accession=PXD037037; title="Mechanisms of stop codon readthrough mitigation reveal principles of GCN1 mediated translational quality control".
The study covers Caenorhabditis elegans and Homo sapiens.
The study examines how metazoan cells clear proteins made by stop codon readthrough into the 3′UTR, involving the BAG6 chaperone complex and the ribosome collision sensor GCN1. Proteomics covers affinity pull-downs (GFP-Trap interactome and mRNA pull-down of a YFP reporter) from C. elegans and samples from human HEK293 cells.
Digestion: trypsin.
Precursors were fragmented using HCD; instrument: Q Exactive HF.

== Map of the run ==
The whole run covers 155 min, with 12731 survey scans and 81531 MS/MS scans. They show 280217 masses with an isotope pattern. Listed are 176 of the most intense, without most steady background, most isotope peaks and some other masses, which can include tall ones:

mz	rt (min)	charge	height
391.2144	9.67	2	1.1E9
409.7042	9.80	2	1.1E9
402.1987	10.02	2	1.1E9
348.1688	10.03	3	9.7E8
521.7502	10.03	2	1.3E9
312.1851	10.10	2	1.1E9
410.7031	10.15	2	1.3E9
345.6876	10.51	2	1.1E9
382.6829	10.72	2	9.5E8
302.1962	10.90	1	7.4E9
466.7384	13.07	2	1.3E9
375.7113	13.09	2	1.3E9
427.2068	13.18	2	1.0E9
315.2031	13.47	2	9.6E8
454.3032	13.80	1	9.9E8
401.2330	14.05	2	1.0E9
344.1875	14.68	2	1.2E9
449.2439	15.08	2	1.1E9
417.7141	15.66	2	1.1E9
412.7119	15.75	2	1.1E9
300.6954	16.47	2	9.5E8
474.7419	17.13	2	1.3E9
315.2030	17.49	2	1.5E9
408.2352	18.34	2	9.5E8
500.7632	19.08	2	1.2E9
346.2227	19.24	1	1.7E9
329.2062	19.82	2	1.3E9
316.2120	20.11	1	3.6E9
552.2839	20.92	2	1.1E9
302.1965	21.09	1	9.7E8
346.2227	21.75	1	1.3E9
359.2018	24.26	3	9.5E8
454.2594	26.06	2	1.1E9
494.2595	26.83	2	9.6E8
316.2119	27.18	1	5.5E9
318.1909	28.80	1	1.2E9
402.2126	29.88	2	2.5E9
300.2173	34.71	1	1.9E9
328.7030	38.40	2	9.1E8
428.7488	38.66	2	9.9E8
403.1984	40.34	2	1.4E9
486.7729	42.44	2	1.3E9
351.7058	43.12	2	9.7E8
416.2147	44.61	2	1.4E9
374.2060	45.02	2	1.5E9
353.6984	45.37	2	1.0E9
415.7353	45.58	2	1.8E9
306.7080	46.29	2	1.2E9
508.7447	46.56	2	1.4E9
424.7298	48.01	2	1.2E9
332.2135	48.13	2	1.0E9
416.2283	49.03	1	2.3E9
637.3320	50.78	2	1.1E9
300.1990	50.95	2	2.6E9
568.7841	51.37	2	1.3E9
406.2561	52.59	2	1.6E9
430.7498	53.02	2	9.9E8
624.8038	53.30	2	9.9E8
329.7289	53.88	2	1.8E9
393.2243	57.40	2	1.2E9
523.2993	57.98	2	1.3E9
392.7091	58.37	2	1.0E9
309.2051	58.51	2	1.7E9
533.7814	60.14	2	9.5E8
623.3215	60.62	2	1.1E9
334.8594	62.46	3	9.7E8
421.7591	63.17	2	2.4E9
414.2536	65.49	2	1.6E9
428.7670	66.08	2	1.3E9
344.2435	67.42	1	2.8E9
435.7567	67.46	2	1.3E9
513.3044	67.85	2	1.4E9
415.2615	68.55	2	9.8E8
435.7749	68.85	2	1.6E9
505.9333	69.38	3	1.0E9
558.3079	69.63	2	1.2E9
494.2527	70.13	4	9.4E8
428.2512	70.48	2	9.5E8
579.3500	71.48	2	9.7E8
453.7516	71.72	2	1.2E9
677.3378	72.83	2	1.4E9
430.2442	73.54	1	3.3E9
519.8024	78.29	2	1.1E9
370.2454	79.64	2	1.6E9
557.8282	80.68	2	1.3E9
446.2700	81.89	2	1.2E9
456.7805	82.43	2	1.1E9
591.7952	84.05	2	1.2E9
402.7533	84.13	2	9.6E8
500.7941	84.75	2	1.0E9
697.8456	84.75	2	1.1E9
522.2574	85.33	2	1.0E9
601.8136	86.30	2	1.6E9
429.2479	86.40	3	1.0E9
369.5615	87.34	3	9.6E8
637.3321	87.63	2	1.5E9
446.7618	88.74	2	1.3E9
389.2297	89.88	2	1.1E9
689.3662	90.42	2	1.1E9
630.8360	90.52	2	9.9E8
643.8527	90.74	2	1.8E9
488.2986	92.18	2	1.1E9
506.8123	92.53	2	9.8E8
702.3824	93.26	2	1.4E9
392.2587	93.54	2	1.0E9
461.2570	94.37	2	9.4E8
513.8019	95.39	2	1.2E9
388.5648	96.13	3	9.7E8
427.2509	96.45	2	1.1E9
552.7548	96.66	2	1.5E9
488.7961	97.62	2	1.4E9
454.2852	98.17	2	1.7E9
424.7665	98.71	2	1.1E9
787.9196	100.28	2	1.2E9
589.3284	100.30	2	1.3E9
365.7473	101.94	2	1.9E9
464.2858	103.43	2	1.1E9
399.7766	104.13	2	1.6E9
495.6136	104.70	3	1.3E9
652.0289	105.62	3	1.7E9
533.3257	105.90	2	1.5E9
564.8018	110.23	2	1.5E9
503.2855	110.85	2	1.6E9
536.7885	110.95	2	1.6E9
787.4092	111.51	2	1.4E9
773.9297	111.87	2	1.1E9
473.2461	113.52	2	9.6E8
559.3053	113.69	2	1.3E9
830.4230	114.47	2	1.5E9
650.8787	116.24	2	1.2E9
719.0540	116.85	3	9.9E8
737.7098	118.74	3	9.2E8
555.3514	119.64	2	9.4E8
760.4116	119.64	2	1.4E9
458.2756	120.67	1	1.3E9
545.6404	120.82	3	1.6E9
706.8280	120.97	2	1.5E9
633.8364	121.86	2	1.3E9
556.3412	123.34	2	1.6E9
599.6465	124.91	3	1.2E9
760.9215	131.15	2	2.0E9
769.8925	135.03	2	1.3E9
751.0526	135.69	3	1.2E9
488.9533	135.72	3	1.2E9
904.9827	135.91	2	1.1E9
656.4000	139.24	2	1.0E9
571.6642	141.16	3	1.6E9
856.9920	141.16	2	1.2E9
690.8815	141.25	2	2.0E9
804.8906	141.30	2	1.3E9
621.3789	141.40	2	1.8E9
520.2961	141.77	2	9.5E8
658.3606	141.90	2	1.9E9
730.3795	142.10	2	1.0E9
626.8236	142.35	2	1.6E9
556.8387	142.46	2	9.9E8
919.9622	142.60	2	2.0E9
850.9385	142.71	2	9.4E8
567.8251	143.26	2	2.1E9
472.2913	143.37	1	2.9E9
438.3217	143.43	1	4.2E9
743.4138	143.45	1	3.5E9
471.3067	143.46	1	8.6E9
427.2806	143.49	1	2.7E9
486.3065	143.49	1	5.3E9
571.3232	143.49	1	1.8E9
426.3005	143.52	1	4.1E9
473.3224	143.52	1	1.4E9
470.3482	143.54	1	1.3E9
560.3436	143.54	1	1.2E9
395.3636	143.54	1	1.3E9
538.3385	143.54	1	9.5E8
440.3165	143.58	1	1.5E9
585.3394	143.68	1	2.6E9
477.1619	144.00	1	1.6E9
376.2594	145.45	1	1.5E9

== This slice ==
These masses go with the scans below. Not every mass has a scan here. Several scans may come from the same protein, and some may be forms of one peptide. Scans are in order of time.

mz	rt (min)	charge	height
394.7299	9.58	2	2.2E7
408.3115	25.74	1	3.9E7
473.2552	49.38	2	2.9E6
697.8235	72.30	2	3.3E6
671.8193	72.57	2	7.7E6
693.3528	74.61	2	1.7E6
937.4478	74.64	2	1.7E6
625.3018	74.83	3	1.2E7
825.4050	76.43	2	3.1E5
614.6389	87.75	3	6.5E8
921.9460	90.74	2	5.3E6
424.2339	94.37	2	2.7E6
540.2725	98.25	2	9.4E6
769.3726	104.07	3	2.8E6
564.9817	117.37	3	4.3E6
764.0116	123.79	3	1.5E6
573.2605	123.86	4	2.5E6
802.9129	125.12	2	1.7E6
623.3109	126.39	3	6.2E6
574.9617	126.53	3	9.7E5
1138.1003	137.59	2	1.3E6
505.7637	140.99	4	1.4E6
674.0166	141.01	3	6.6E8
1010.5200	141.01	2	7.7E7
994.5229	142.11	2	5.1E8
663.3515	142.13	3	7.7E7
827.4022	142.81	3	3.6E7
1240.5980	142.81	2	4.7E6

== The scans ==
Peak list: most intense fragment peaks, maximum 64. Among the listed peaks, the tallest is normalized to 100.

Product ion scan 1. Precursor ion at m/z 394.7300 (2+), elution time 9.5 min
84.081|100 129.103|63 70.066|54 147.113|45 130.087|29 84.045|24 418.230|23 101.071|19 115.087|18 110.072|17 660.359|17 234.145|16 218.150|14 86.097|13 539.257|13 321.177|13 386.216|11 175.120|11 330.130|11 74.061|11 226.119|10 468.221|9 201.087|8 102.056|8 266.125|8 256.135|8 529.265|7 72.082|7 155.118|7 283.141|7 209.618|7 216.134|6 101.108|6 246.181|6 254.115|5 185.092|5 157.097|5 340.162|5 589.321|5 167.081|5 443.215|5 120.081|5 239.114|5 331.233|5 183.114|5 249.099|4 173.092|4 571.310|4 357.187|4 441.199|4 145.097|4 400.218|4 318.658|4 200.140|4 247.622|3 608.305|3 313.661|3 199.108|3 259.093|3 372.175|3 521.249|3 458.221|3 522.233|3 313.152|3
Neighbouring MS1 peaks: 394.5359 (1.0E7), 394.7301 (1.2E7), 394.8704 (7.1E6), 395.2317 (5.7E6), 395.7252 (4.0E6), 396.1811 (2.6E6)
Best match: KAEELAK
Reliability: 98%
From: ATP synthase subunit beta, mitochondrial (atp-2, P46561)
Peak labels: 84.05 (immonium E-H2O), 84.08 (immonium K-NH3), 86.10 (immonium L/I), 101.11 (a1), 102.06 (immonium E), 129.10 (y1-H2O), 130.09 (y1-NH3), 147.11 (y1), 183.11 (b2-NH3), 200.14 (b2), 218.15 (y2), 330.13 (int. AEE), 331.23 (y3), 372.18 (int. EEL), 386.22 (precursor-NH3++), 441.20 (b4-NH3), 443.22 (int. AEEL), 458.22 (b4), 571.31 (b5), 589.32 (y5), 660.36 (y6)

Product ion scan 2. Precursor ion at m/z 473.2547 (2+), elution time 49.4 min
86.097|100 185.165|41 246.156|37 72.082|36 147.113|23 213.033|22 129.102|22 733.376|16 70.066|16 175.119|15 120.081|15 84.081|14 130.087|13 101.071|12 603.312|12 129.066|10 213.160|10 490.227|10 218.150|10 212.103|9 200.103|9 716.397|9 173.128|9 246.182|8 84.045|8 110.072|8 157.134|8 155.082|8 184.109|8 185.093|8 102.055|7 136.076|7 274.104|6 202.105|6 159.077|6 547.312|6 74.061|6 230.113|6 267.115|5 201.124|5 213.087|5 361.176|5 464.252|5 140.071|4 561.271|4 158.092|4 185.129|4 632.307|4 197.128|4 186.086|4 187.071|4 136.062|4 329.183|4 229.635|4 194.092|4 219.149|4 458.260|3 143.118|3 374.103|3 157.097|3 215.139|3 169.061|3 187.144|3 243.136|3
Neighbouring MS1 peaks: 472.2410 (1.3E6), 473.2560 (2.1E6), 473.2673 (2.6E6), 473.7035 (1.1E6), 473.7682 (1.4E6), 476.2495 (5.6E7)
Best match: QTLLEDAR
Reliability: 99%
From: Insulin-degrading enzyme (CELE_F44E7.4, O16249)
Peak labels: 74.06 (immonium T), 84.05 (immonium E-H2O), 86.10 (immonium L/I), 101.07 (a1), 102.06 (immonium E), 158.09 (y1-NH3), 175.12 (y1), 212.10 (b2-H2O), 213.09 (b2-NH3), 230.11 (b2), 246.16 (y2), 464.25 (precursor-H2O++), 490.23 (y4), 603.31 (y5), 716.40 (y6)

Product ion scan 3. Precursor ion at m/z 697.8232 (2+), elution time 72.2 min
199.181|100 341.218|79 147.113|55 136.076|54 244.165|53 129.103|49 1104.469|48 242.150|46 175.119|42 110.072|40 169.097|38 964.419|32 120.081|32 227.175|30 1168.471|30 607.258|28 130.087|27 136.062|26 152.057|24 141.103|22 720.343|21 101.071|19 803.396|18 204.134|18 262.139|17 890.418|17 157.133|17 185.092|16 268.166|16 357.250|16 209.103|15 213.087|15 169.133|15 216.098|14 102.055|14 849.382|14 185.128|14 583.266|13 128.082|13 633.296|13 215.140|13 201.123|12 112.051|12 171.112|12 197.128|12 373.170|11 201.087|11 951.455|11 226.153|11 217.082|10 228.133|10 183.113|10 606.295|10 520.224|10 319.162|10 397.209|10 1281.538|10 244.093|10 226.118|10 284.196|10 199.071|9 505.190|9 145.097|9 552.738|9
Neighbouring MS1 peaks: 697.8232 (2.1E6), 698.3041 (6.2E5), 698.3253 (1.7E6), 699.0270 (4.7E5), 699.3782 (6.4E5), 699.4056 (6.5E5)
Best match: ILGM(ox)DELSEEDK
Reliability: 99%
From: ATP synthase subunit beta, mitochondrial (atp-2, P46561) (or a close relative)
Peak labels: 102.06 (immonium E), 129.10 (y1-H2O), 130.09 (y1-NH3), 147.11 (y1), 199.18 (a2), 227.18 (b2), 262.14 (y2), 284.20 (b3), 373.17 (y3-H2O), 520.22 (y4), 607.26 (y5), 720.34 (y6), 849.38 (y7), 964.42 (y8), 1104.47 (y10-CH4SO), 1168.47 (y10), 1281.54 (y11)

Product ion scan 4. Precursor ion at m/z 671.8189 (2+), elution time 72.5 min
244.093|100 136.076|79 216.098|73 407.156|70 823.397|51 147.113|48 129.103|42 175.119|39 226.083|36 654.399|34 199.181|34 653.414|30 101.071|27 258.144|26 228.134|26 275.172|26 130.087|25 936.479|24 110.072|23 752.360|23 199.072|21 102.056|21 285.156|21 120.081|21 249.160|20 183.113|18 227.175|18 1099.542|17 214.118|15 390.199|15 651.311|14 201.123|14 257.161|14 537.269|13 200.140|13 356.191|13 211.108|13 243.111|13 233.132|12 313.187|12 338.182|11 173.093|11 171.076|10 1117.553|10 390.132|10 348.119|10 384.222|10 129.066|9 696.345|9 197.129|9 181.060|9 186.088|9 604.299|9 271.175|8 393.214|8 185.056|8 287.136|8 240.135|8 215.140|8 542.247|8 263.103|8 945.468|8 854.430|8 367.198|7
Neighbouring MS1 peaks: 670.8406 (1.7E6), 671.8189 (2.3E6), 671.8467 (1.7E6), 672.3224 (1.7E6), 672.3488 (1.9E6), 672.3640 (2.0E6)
Best match: NEYIATNFDQK
Reliability: 99%
From: Insulin-degrading enzyme (CELE_F44E7.4, O16249)
Peak labels: 101.07 (immonium Q), 102.06 (immonium E), 120.08 (immonium F), 129.10 (y1-H2O), 130.09 (y1-NH3), 136.08 (immonium Y), 147.11 (y1), 173.09 (int. AT), 216.10 (a2), 226.08 (b2-H2O), 244.09 (b2), 257.16 (y2-H2O), 258.14 (y2-NH3), 263.10 (int. FD), 275.17 (y2), 287.14 (int. ATN), 390.13 (b3-NH3), 390.20 (y3), 407.16 (b3), 537.27 (y4), 651.31 (y5), 752.36 (y6), 823.40 (y7), 936.48 (y8), 1099.54 (y9)

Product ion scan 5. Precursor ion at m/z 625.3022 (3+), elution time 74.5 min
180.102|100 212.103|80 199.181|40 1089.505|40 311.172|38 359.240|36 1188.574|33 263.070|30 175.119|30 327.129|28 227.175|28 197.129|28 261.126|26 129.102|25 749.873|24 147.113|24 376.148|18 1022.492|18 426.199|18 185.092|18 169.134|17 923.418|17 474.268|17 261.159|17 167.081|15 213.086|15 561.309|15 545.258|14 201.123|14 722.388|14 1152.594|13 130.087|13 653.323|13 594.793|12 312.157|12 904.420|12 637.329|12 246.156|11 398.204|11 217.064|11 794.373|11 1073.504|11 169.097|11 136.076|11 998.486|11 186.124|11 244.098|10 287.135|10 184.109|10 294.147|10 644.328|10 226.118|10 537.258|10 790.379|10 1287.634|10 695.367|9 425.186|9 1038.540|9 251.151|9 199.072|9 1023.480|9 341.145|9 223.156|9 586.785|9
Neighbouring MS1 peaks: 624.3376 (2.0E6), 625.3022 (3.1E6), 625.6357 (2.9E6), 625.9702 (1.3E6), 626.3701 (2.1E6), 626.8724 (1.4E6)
Best match: IM(ox)DPNVVGQNH(ox)YDIAR
Reliability: 70%
Also possible: other [30%]
From: ATP synthase subunit beta, mitochondrial (atp-2, P46561), if the peptide is right
Peak labels: 136.08 (immonium Y), 175.12 (y1), 197.13 (b2-CH4SO), 246.16 (y2), 261.13 (b2), 311.17 (int. PNV), 312.16 (b3-CH4SO), 327.13 (int. DPN), 359.24 (y3), 376.15 (b3), 426.20 (int. DPNV), 474.27 (y4), 545.26 (y9++), 594.79 (y10++), 637.33 (y5), 644.33 (y11++), 749.87 (y13++), 790.38 (y6), 904.42 (y7), 1089.51 (y9), 1188.57 (y10), 1287.63 (y11)

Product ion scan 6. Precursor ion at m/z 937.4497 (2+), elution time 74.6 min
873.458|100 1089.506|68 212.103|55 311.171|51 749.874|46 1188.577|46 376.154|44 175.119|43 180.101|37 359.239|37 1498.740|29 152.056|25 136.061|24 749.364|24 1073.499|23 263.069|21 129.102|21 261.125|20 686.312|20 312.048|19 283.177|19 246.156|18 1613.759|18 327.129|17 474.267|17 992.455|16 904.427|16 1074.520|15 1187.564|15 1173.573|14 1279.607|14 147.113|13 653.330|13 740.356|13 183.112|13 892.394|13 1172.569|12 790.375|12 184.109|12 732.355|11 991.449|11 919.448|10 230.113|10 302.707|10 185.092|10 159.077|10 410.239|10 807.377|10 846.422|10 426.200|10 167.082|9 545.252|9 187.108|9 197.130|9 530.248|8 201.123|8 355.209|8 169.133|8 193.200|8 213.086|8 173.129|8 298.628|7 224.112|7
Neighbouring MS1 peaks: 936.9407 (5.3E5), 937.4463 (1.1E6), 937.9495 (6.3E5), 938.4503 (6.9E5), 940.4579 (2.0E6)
Best match: IM(ox)DPNVVGQNH(ox)YDIAR
Reliability: 55%
Also possible: other [45%]
From: ATP synthase subunit beta, mitochondrial (atp-2, P46561), if the peptide is right
Peak labels: 175.12 (y1), 197.13 (b2-CH4SO), 246.16 (y2), 261.13 (b2), 311.17 (int. PNV), 327.13 (int. DPN), 359.24 (y3), 376.15 (b3), 410.24 (int. PNVV), 426.20 (int. DPNV), 474.27 (y4), 545.25 (y9++), 686.31 (b6), 749.87 (y13++), 790.38 (y6), 807.38 (y14++), 904.43 (y7), 1089.51 (y9), 1188.58 (y10), 1498.74 (y13), 1613.76 (y14)

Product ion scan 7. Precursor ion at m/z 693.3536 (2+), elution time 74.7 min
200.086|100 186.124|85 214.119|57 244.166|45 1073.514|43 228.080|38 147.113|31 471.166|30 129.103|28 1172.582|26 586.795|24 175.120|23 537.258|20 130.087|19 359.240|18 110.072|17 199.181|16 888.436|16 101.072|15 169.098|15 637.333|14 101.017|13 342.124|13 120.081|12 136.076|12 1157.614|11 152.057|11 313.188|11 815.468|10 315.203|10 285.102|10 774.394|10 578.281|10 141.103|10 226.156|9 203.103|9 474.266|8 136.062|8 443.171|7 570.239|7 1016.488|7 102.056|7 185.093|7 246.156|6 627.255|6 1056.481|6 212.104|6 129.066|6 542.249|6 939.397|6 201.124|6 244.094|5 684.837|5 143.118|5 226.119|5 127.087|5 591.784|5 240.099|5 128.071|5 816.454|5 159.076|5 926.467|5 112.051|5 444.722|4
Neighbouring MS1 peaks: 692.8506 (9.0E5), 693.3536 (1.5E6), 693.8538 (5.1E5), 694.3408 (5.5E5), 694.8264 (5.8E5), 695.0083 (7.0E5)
Best match: NVVGQNHYDIAR
Reliability: 99%
From: ATP synthase subunit beta, mitochondrial (atp-2, P46561)
Peak labels: 101.07 (immonium Q), 110.07 (immonium H), 136.08 (immonium Y), 175.12 (y1), 186.12 (a2), 214.12 (b2), 246.16 (y2), 313.19 (b3), 359.24 (y3), 444.72 (y7++), 474.27 (y4), 537.26 (y9++), 578.28 (y10-NH3++), 586.80 (y10++), 637.33 (y5), 684.84 (precursor-NH3++), 774.39 (y6), 888.44 (y7), 1016.49 (y8), 1056.48 (y9-NH3), 1073.51 (y9), 1172.58 (y10)

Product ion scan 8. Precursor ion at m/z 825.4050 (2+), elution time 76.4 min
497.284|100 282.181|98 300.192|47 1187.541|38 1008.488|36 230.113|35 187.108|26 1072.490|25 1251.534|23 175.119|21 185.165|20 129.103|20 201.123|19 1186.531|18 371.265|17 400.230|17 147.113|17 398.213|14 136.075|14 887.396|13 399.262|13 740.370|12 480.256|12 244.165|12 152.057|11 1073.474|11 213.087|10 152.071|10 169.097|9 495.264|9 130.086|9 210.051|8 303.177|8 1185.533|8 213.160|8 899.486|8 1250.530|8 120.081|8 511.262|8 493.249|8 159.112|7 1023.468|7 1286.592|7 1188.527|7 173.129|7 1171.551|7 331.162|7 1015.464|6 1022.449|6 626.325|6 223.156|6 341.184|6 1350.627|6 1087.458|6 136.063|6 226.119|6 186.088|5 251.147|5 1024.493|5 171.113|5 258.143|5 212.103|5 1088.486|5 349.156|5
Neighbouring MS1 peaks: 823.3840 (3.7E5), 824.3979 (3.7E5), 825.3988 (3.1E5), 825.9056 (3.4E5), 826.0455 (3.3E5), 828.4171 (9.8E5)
Best match: VSLVYGQM(diox)NEPPGAR
Reliability: 90%
From: ATP synthase subunit beta, mitochondrial (atp-2, P46561)
Peak labels: 136.08 (immonium Y), 159.11 (a2), 169.10 (b2-H2O), 173.13 (int. SL-CO), 175.12 (y1), 185.17 (int. LV-CO), 186.09 (int. GQ), 187.11 (b2), 201.12 (int. SL), 213.16 (int. LV), 226.12 (int. PGA), 282.18 (b3-H2O), 300.19 (b3), 303.18 (y3), 371.27 (a4), 399.26 (b4), 400.23 (y4), 480.26 (y5-NH3), 497.28 (y5), 626.33 (y6), 740.37 (y7), 1024.49 (b9), 1088.49 (y10), 1251.53 (y11), 1350.63 (y12)

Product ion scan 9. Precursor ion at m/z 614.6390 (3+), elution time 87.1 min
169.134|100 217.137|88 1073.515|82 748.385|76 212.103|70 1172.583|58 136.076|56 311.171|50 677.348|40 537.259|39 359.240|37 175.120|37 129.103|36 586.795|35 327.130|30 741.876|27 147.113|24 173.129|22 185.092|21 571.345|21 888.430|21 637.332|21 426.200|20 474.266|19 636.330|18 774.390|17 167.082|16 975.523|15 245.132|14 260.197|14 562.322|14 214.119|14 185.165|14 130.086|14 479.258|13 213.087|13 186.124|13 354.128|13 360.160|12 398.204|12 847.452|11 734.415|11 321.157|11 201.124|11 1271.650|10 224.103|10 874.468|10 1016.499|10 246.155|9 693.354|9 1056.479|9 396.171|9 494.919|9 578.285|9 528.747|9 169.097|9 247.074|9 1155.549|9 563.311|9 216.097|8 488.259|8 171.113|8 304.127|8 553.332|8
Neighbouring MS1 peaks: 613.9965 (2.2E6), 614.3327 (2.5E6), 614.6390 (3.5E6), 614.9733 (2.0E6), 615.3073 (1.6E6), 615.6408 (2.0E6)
Compared with scan 7, the neutral mass is about 456.20 Da heavier. The peaks in common include that scan's y5, y6, y7, y8, y9, y9++, y10 and y10++.
Best match: IMDPNVVGQNHYDIAR
Reliability: 99%
From: ATP synthase subunit beta, mitochondrial (atp-2, P46561)
Peak labels: 136.08 (immonium Y), 175.12 (y1), 185.09 (int. DP-CO), 186.12 (int. NV-CO), 212.10 (int. PN), 213.09 (int. DP), 214.12 (int. NV), 217.14 (a2), 245.13 (b2), 246.16 (y2), 247.07 (int. MD), 311.17 (int. PNV), 327.13 (int. DPN), 359.24 (y3), 360.16 (b3), 426.20 (int. DPNV), 474.27 (y4), 494.92 (y13+++), 528.75 (y9-NH3++), 537.26 (y9++), 578.29 (y10-NH3++), 586.80 (y10++), 636.33 (y11++), 637.33 (y5), 693.35 (y12++), 741.88 (y13++), 774.39 (y6), 888.43 (y7), 1016.50 (y8), 1056.48 (y9-NH3), 1073.52 (y9), 1155.55 (y10-NH3), 1172.58 (y10), 1271.65 (y11)

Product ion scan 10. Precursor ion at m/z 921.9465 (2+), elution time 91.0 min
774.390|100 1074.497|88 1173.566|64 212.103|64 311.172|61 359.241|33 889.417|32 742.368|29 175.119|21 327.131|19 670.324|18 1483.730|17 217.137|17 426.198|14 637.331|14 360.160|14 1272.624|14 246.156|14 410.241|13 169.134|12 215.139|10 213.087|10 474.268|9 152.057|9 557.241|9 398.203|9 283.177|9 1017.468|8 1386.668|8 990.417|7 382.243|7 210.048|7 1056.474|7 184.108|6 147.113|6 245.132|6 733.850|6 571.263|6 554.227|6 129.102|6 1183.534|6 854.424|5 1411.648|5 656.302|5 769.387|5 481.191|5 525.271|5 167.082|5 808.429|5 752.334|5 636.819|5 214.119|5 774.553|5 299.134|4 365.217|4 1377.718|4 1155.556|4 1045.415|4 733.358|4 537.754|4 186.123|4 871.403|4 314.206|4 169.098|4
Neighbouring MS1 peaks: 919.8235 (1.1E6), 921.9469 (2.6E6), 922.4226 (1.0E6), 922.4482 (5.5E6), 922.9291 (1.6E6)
Against scan 9, this peptide measures about 0.98 Da heavier. Recurring here: that scan's b2, b3, y1, y2, y3, y4, y5 and y6. Shifted by that mass, divided by the ion's charge: scan 9's y7 to 889.42, y8 to 1017.47, y9 to 1074.50, y9++ to 537.75, y10 to 1173.57.
Best match: IMDPNVVGQN(deam)HYDIAR
Reliability: 99%
From: ATP synthase subunit beta, mitochondrial (atp-2, P46561)
Peak labels: 175.12 (y1), 184.11 (int. PN-CO), 186.12 (int. NV-CO), 212.10 (int. PN), 213.09 (int. DP), 214.12 (int. NV), 217.14 (a2), 245.13 (b2), 246.16 (y2), 311.17 (int. PNV), 327.13 (int. DPN), 359.24 (y3), 360.16 (b3), 410.24 (int. PNVV), 426.20 (int. DPNV), 474.27 (y4), 537.75 (y9++), 554.23 (b5-NH3), 636.82 (y11++), 637.33 (y5), 670.32 (b6), 733.36 (y13-H2O++), 733.85 (y13-NH3++), 742.37 (y13++), 769.39 (b7), 774.39 (y6), 871.40 (y7-H2O), 889.42 (y7), 1017.47 (y8), 1074.50 (y9), 1155.56 (y10-H2O), 1173.57 (y10), 1272.62 (y11), 1386.67 (y12), 1483.73 (y13)

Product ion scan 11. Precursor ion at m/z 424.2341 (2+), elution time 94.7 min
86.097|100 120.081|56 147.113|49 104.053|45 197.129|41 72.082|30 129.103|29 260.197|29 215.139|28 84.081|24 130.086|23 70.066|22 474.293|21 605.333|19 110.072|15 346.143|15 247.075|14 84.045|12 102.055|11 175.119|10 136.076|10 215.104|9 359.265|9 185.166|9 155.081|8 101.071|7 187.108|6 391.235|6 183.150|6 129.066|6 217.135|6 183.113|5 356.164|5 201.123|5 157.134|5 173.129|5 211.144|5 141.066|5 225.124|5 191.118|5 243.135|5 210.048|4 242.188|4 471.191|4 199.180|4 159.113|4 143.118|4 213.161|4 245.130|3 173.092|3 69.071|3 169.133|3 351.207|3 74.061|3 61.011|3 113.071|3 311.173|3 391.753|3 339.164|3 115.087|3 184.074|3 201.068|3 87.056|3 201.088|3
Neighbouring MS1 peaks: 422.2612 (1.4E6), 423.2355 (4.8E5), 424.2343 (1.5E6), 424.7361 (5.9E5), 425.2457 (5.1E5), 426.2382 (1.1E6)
Best match: ELMDVLK
Reliability: 98%
From: Insulin-degrading enzyme (CELE_F44E7.4, O16249)
Peak labels: 72.08 (immonium V), 84.05 (immonium E-H2O), 84.08 (immonium K-NH3), 86.10 (immonium L/I), 102.06 (a1), 104.05 (immonium M), 129.10 (y1-H2O), 130.09 (y1-NH3), 147.11 (y1), 185.17 (int. VL-CO), 187.11 (int. DV-CO), 213.16 (int. VL), 215.10 (int. DV), 215.14 (a2), 217.14 (int. LM-CO), 225.12 (b2-H2O), 242.19 (y2-H2O), 243.14 (b2), 245.13 (int. LM), 247.08 (int. MD), 260.20 (y2), 346.14 (int. MDV), 356.16 (b3-H2O), 359.27 (y3), 471.19 (b4-H2O), 474.29 (y4), 605.33 (y5)

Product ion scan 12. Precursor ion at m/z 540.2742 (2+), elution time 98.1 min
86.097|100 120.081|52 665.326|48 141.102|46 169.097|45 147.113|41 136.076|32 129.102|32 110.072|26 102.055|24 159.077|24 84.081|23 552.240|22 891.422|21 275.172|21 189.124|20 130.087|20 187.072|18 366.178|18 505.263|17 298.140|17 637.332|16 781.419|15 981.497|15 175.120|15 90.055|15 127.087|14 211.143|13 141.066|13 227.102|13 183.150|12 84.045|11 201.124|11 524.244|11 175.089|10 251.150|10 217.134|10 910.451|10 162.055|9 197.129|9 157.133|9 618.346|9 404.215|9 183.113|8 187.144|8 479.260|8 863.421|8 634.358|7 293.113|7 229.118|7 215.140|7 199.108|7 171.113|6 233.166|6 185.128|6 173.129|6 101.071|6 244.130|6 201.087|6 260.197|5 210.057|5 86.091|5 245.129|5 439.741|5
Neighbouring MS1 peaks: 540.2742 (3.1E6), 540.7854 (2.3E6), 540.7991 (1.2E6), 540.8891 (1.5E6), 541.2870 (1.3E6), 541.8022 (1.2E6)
Best match: GELDHLPEVA
Reliability: 99%
From: ATP synthase subunit beta, mitochondrial (atp-2, P46561)
Peak labels: 84.05 (immonium E-H2O), 86.10 (immonium L/I), 90.06 (y1), 102.06 (immonium E), 110.07 (immonium H), 159.08 (a2), 171.11 (y2-H2O), 187.07 (b2), 189.12 (y2), 366.18 (int. LDH), 479.26 (int. LDHL), 524.24 (a5), 552.24 (b5), 637.33 (a6), 665.33 (b6), 891.42 (b8)

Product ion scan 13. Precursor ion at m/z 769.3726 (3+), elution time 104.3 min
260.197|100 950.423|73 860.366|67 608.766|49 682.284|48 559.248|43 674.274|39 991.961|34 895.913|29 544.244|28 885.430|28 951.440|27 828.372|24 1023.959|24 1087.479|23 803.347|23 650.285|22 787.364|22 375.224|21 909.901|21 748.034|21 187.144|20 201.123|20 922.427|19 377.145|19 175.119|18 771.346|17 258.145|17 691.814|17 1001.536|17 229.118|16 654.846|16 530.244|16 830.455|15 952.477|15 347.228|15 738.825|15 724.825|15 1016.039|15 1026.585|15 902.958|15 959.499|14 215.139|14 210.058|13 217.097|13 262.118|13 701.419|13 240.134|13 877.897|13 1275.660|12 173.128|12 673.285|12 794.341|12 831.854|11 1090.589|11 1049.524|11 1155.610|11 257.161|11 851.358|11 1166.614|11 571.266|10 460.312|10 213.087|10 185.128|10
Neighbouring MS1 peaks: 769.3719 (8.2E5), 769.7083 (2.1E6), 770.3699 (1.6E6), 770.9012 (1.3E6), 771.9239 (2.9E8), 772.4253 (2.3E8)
Best match: TREGN(deam)DLYHEM(ox)IEGGVIDLK
Reliability: 95%
From: ATP synthase subunit beta, mitochondrial (atp-2, P46561)
Peak labels: 201.12 (int. DL-CO), 229.12 (int. DL), 260.20 (y2), 375.22 (y3), 544.24 (b9++), 559.25 (b5), 608.77 (b10++), 674.27 (b6), 682.28 (b11++), 701.42 (y7), 738.83 (b12++), 748.03 (precursor-CH4SO+++), 787.36 (b7), 794.34 (b13-H2O++), 803.35 (b13++), 830.46 (y8), 831.85 (b14++), 851.36 (b15-H2O++), 860.37 (b15++), 909.90 (b16++), 922.43 (a8), 950.42 (b8), 1023.96 (b18++), 1026.59 (y10-CH4SO), 1087.48 (b9), 1090.59 (y10)

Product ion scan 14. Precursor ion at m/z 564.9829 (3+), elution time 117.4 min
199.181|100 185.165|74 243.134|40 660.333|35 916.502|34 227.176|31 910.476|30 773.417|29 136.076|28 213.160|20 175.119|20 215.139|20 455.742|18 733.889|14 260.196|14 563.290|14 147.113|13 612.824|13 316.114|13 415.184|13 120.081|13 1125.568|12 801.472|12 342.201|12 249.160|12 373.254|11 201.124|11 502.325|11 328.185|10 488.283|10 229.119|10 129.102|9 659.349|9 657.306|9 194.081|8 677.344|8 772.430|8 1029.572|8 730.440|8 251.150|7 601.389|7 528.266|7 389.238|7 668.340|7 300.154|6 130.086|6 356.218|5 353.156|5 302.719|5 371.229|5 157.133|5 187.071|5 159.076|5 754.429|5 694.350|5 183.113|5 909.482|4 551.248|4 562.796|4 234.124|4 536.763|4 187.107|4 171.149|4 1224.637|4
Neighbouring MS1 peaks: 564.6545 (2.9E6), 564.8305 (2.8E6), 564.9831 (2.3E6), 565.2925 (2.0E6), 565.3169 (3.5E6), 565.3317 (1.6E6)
Best match: LILEVSQHLGDN(deam)VVR
Reliability: 98%
From: ATP synthase subunit beta, mitochondrial (atp-2, P46561)
Peak labels: 175.12 (y1), 199.18 (a2), 227.18 (b2), 342.20 (int. LEV), 353.16 (int. SQH), 356.22 (int. ILE), 373.25 (y3), 455.74 (y8++), 488.28 (y4), 563.29 (y10++), 612.82 (y11++), 660.33 (y6), 668.34 (y12-H2O++), 677.34 (y12++), 733.89 (y13++), 773.42 (y7), 910.48 (y8), 1125.57 (y10), 1224.64 (y11)

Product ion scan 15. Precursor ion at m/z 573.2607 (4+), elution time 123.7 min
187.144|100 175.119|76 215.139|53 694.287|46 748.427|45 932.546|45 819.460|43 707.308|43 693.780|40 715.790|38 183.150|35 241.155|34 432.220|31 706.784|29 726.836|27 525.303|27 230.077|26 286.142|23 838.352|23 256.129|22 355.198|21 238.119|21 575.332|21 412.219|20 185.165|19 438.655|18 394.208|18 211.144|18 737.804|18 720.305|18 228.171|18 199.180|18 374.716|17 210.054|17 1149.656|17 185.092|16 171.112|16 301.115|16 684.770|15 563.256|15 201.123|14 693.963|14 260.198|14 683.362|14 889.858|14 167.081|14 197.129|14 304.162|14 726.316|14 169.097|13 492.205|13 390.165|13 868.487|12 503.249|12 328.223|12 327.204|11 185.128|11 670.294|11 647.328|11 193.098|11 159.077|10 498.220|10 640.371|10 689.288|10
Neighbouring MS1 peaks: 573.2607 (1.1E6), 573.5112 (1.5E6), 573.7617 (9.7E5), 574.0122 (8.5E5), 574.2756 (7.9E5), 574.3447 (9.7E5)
Best match: IPSAVGYQPTLATDMGSMQER plus a calcium ion in place of two protons (+37.947 Da), site not determined
Reliability: 90%
From: ATP synthase subunit beta, mitochondrial (atp-2, P46561)
Peak labels: 175.12 (y1), 183.15 (a2), 211.14 (b2), 238.12 (int. PSA-H2O), 256.13 (int. PSA), 304.16 (y2), 355.20 (int. PSAV), 412.22 (int. PSAVG), 432.22 (y3), 525.30 (b6), 563.26 (y4), 707.31 (y6), 737.80 (y13++), 838.35 (y7)

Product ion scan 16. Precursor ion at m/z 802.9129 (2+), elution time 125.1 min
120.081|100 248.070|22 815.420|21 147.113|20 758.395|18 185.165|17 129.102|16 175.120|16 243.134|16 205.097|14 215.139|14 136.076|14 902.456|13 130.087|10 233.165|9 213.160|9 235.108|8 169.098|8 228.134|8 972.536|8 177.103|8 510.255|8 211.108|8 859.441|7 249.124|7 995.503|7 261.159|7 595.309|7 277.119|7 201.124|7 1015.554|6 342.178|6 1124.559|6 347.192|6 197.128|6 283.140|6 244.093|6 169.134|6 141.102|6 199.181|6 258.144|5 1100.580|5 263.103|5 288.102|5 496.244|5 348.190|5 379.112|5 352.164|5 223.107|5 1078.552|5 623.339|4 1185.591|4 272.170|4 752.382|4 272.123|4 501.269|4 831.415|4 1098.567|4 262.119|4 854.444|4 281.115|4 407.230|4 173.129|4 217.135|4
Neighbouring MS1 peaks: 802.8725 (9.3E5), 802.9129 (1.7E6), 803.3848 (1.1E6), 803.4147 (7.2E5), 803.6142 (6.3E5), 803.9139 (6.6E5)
Best match: ELLSM(ox)LSPANMQVR
Reliability: 90%
From: Insulin-degrading enzyme (CELE_F44E7.4, O16249)
Peak labels: 175.12 (y1), 215.14 (a2), 243.13 (b2), 815.42 (y7), 902.46 (y8), 1015.55 (y9)
Probably mixed in: FGFEEGSVELYAEK/2 at m/z 802.88, with 147.11 (y1), 205.10 (b2), 347.19 (y3), 352.16 (b3), 510.26 (y4), 623.34 (y5), 752.38 (y6), 995.50 (y9), 1124.56 (y10)

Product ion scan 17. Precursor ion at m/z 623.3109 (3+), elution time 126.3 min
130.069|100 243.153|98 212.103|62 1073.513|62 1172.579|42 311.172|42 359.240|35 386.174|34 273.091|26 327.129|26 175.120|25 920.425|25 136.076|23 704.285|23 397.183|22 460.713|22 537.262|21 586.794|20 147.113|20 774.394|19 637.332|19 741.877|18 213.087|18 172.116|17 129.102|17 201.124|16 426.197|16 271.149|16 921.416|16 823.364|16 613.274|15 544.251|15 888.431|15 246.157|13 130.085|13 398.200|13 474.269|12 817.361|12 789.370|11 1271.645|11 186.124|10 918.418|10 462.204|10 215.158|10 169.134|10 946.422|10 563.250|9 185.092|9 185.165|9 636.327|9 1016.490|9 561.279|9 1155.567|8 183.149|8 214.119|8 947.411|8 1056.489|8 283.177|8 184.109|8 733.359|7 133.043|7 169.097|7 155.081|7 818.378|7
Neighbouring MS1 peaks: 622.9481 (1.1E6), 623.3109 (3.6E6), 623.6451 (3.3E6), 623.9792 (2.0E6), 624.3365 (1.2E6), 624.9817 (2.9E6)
Against scan 9, this peptide measures about 26.02 Da heavier. Shared peaks include scan 9's y8, y9, y9++, y10, y10++, y11, y11++ and y13++. Moved by the same mass: that scan's b2 to 271.15, b3 to 386.17.
Best match: (+26)-IMDPNVVGQNHYDIAR
Reliability: 85%
Also possible: other [15%]
From: ATP synthase subunit beta, mitochondrial (atp-2, P46561)
Peak labels: 136.08 (immonium Y), 175.12 (y1), 184.11 (int. PN-CO), 185.09 (int. DP-CO), 186.12 (int. NV-CO), 212.10 (int. PN), 213.09 (int. DP), 214.12 (int. NV), 243.15 (a2), 246.16 (y2), 271.15 (b2), 311.17 (int. PNV), 327.13 (int. DPN), 359.24 (y3), 386.17 (b3), 426.20 (int. DPNV), 474.27 (y4), 537.26 (y9++), 586.79 (y10++), 636.33 (y11++), 637.33 (y5), 733.36 (y13-NH3++), 741.88 (y13++), 774.39 (y6), 888.43 (y7), 1016.49 (y8), 1056.49 (y9-NH3), 1073.51 (y9), 1155.57 (y10-NH3), 1172.58 (y10), 1271.65 (y11)

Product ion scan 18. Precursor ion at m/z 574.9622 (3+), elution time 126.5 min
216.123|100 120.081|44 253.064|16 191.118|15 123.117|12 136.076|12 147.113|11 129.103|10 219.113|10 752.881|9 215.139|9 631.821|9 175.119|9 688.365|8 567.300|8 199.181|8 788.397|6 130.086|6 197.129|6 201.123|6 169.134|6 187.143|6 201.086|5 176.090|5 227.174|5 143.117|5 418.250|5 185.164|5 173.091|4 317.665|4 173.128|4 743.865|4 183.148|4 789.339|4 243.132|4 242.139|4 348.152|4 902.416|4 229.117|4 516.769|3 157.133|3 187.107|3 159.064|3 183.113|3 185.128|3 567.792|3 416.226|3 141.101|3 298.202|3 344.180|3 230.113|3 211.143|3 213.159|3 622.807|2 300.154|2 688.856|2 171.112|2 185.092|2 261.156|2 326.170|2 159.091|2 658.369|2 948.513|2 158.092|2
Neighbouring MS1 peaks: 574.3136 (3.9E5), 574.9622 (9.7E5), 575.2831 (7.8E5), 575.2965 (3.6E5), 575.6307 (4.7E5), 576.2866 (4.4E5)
Best match: FAELETLLGDTDRSR
Reliability: 99%
From: Pre-mRNA-splicing factor Syf1/CRNKL1-like C-terminal HAT-repeats domain-containing protein (syf-3, A9D4S6)
Peak labels: 120.08 (immonium F), 158.09 (y1-NH3), 175.12 (y1), 191.12 (a2), 219.11 (b2), 317.67 (y5++), 326.17 (int. LET-H2O), 344.18 (int. LET), 348.15 (b3), 418.25 (y3), 516.77 (y9++), 567.30 (y10++), 622.81 (y11-H2O++), 631.82 (y11++), 688.37 (y12++), 743.87 (y13-H2O++), 752.88 (y13++), 788.40 (y14++), 789.34 (y7-NH3), 902.42 (y8-NH3)

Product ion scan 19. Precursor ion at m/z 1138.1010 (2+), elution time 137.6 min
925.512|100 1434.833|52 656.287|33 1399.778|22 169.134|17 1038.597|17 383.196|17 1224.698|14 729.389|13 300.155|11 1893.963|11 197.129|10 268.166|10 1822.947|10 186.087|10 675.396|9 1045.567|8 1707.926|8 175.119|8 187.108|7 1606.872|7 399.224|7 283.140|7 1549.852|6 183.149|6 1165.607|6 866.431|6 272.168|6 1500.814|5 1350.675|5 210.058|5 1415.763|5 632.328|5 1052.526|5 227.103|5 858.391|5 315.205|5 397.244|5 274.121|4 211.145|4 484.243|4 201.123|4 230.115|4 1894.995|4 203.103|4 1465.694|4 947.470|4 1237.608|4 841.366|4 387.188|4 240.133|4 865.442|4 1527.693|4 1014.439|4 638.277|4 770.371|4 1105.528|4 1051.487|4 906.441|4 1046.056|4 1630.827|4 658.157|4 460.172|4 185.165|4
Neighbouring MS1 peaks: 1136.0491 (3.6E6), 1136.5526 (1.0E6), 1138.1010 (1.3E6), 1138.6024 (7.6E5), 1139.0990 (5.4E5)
Best match: GQPVADTGDPIK(cm)IPVGPETLGR
Reliability: 75%
Also possible: other [25%]
From: ATP synthase subunit beta, mitochondrial (atp-2, P46561), if the peptide is right
Peak labels: 169.13 (int. PV-CO), 175.12 (y1), 183.15 (int. PI-CO), 186.09 (b2), 197.13 (int. PV), 211.15 (int. PI), 227.10 (int. PE), 268.17 (int. PVA), 283.14 (b3), 387.19 (int. VADT), 397.24 (int. PIK(cm)), 484.24 (int. PVADT), 729.39 (y7), 841.37 (b9), 925.51 (y9), 1038.60 (y10), 1045.57 (y20++), 1051.49 (b11), 1224.70 (y11), 1237.61 (b12), 1350.68 (b13), 1434.83 (y13), 1549.85 (y14), 1606.87 (y15), 1707.93 (y16), 1822.95 (y17), 1893.96 (y18)

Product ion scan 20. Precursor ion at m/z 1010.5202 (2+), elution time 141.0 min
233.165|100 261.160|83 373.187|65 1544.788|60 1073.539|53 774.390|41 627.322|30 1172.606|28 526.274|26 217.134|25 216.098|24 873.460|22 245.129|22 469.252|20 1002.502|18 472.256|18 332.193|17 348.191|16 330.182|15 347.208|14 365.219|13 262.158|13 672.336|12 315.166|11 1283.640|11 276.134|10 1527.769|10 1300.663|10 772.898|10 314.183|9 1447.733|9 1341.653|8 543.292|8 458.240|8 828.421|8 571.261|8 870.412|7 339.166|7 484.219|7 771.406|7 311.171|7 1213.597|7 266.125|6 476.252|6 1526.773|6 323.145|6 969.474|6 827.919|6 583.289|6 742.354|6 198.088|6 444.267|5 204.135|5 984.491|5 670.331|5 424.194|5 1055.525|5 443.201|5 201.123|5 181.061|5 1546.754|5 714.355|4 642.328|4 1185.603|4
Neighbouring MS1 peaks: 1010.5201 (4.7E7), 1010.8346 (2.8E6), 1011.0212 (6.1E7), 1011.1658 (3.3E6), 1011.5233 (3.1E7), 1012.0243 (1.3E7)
Best match: FLSQPFQVAEVFTGHQGK
Reliability: 99%
From: ATP synthase subunit beta, mitochondrial (atp-2, P46561)
Peak labels: 198.09 (int. SQ-H2O), 201.12 (int. LS), 204.14 (y2), 216.10 (int. SQ), 217.13 (int. PF-CO), 233.17 (a2), 245.13 (int. PF), 261.16 (b2), 266.13 (int. HQ), 276.13 (int. FQ), 314.18 (y3-H2O), 315.17 (y3-NH3), 323.15 (int. GHQ), 330.18 (b3-H2O), 332.19 (y3), 348.19 (b3), 373.19 (int. QPF), 424.19 (int. TGHQ), 443.20 (int. FTGH), 458.24 (b4-H2O), 469.25 (y4), 472.26 (int. PFQV), 476.25 (b4), 526.27 (y5), 543.29 (int. PFQVA), 627.32 (y6), 642.33 (y12-NH3++), 672.34 (int. PFQVAE), 772.90 (y14++), 774.39 (y7), 827.92 (y15-H2O++), 828.42 (y15-NH3++), 873.46 (y8), 984.49 (y9-H2O), 1002.50 (y9), 1055.53 (y10-H2O), 1073.54 (y10), 1172.61 (y11), 1283.64 (y12-NH3), 1300.66 (y12), 1447.73 (y13), 1526.77 (y14-H2O), 1527.77 (y14-NH3), 1544.79 (y14)

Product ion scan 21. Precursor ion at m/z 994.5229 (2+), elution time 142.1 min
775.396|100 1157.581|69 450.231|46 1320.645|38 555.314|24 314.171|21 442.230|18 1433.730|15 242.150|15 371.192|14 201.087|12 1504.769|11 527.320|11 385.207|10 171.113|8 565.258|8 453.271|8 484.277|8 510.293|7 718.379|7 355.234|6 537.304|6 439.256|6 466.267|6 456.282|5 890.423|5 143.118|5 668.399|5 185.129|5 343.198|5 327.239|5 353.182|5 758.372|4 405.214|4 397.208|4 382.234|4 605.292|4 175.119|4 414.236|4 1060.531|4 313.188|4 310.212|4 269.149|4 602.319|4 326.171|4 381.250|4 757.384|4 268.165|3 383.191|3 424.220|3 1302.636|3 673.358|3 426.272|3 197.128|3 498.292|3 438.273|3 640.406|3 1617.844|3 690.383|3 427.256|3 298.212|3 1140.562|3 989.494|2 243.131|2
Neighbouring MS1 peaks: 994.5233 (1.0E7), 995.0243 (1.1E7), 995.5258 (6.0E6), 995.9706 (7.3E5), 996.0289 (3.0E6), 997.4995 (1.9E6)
Best match: GIAELAIYPAVDPLDSTSR
Reliability: 99%
From: ATP synthase subunit beta, mitochondrial (atp-2, P46561)
Peak labels: 143.12 (a2), 171.11 (b2), 175.12 (y1), 185.13 (int. IA), 201.09 (int. AE), 242.15 (b3), 268.17 (int. PAV), 298.21 (int. LAI), 314.17 (int. IAE), 326.17 (int. DPL), 343.20 (a4), 353.18 (b4-H2O), 371.19 (b4), 383.19 (int. PAVD), 385.21 (int. AELA), 427.26 (int. IAEL), 450.23 (y4), 456.28 (a5), 466.27 (b5-H2O), 484.28 (b5), 527.32 (a6), 537.30 (b6-H2O), 555.31 (b6), 565.26 (y5), 640.41 (a7), 668.40 (b7), 757.38 (y7-H2O), 758.37 (y7-NH3), 775.40 (y7), 890.42 (y8), 989.49 (y9), 1060.53 (y10), 1140.56 (y11-NH3), 1157.58 (y11), 1302.64 (y12-H2O), 1320.65 (y12), 1433.73 (y13), 1504.77 (y14), 1617.84 (y15)

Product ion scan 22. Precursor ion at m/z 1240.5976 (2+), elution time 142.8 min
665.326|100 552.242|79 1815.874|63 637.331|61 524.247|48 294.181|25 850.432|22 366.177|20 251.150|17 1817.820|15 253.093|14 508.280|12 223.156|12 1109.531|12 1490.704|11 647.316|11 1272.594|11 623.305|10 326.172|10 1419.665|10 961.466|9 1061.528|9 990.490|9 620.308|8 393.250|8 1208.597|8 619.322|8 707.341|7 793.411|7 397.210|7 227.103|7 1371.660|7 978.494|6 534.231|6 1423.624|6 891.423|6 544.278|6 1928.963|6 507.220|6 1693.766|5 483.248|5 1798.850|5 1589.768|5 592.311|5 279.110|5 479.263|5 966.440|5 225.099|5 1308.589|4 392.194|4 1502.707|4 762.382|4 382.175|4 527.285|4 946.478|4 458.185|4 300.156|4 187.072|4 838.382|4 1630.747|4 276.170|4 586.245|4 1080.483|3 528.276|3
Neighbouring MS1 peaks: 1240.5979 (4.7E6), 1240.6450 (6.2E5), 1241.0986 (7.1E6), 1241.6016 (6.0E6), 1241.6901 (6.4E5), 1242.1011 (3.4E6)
Compared with scan 12, the neutral mass is about 1400.65 Da heavier. The peaks in common include scan 12's b2, b5, b6 and b8. Moved by the same mass: that scan's y1 to 1490.70 (y13 here), y2 to 1589.77 (y14 here).
Best match: GELDHLPEVAFYMQGGIDDVFK
Reliability: 99%
From: ATP synthase subunit beta, mitochondrial (atp-2, P46561)
Peak labels: 187.07 (b2), 223.16 (int. HL-CO), 225.10 (int. DH-CO), 227.10 (int. PE), 251.15 (int. HL), 253.09 (int. DH), 276.17 (y2-H2O), 294.18 (y2), 300.16 (b3), 326.17 (int. PEV), 366.18 (int. LDH), 382.18 (int. AFY), 393.25 (y3), 397.21 (int. PEVA), 479.26 (int. LDHL), 508.28 (y4), 524.25 (a5), 534.23 (b5-H2O), 544.28 (int. PEVAF), 552.24 (b5), 623.31 (y5), 637.33 (a6), 647.32 (b6-H2O), 665.33 (b6), 707.34 (int. PEVAFY), 762.38 (b7), 793.41 (y7), 850.43 (y8), 891.42 (b8), 961.47 (y9-NH3), 978.49 (y9), 990.49 (b9), 1061.53 (b10), 1109.53 (y10), 1208.60 (b11), 1272.59 (y11), 1371.66 (b12), 1419.67 (y12), 1490.70 (y13), 1502.71 (b13), 1589.77 (y14), 1630.75 (b14), 1798.85 (y16-NH3), 1815.87 (y16), 1928.96 (y17)

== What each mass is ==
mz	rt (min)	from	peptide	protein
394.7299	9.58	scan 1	KAEELAK	atp-2
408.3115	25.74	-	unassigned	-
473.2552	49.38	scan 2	QTLLEDAR	Insulin-degrading enzyme (O16249)
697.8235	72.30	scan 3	ILGM(ox)DELSEEDK	atp-2 (or a close relative)
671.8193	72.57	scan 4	NEYIATNFDQK	Insulin-degrading enzyme (O16249)
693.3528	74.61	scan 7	NVVGQNHYDIAR	atp-2
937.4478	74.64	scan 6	IM(ox)DPNVVGQNH(ox)YDIAR (uncertain)	atp-2, if the peptide is right
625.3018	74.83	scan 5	IM(ox)DPNVVGQNH(ox)YDIAR (uncertain)	atp-2, if the peptide is right
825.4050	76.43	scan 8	VSLVYGQM(diox)NEPPGAR	atp-2
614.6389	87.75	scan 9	IMDPNVVGQNHYDIAR	atp-2
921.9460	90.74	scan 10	IMDPNVVGQN(deam)HYDIAR	atp-2
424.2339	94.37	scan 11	ELMDVLK	Insulin-degrading enzyme (O16249)
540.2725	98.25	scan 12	GELDHLPEVA	atp-2
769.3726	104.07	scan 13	TREGN(deam)DLYHEM(ox)IEGGVIDLK	atp-2
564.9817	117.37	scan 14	LILEVSQHLGDN(deam)VVR	atp-2
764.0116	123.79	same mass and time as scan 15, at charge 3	IPSAVGYQPTLATDMGSMQER with a calcium ion in place of two protons (+37.947 Da) (unlocalised)	atp-2
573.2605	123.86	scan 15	IPSAVGYQPTLATDMGSMQER, carrying a calcium ion in place of two protons (+37.947 Da) at an undetermined site	atp-2
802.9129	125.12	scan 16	ELLSM(ox)LSPANMQVR	Insulin-degrading enzyme (O16249)
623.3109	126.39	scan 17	(+26)-IMDPNVVGQNHYDIAR	atp-2
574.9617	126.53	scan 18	FAELETLLGDTDRSR	syf-3
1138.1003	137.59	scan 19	GQPVADTGDPIK(cm)IPVGPETLGR (uncertain)	atp-2, if the peptide is right
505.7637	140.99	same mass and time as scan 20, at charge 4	FLSQPFQVAEVFTGHQGK	atp-2
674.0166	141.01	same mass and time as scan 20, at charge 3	FLSQPFQVAEVFTGHQGK	atp-2
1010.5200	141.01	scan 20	FLSQPFQVAEVFTGHQGK	atp-2
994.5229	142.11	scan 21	GIAELAIYPAVDPLDSTSR	atp-2
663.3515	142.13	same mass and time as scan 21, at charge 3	GIAELAIYPAVDPLDSTSR	atp-2
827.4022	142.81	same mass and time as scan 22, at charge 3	GELDHLPEVAFYMQGGIDDVFK	atp-2
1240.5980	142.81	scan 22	GELDHLPEVAFYMQGGIDDVFK	atp-2

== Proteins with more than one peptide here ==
- Scans 1, 3, 7, 8, 9, 10, 12, 13, 14, 15, 17, 20, 21 and 22: 12 peptides of ATP synthase subunit beta, mitochondrial (atp-2, P46561). These scans cover residues 104-118, 249-268, 274-288, 334-354, 397-431, 449-460, 472-489 and 506-534 of its 538 residues. 1 of the peptides could also come from a close relative. Scans 5, 6 and 19 may belong here too.
- Scans 2, 4, 11 and 16: 4 peptides of Insulin-degrading enzyme (CELE_F44E7.4, O16249). These scans cover residues 245-252, 488-501, 553-563 and 785-791 of its 1067 residues.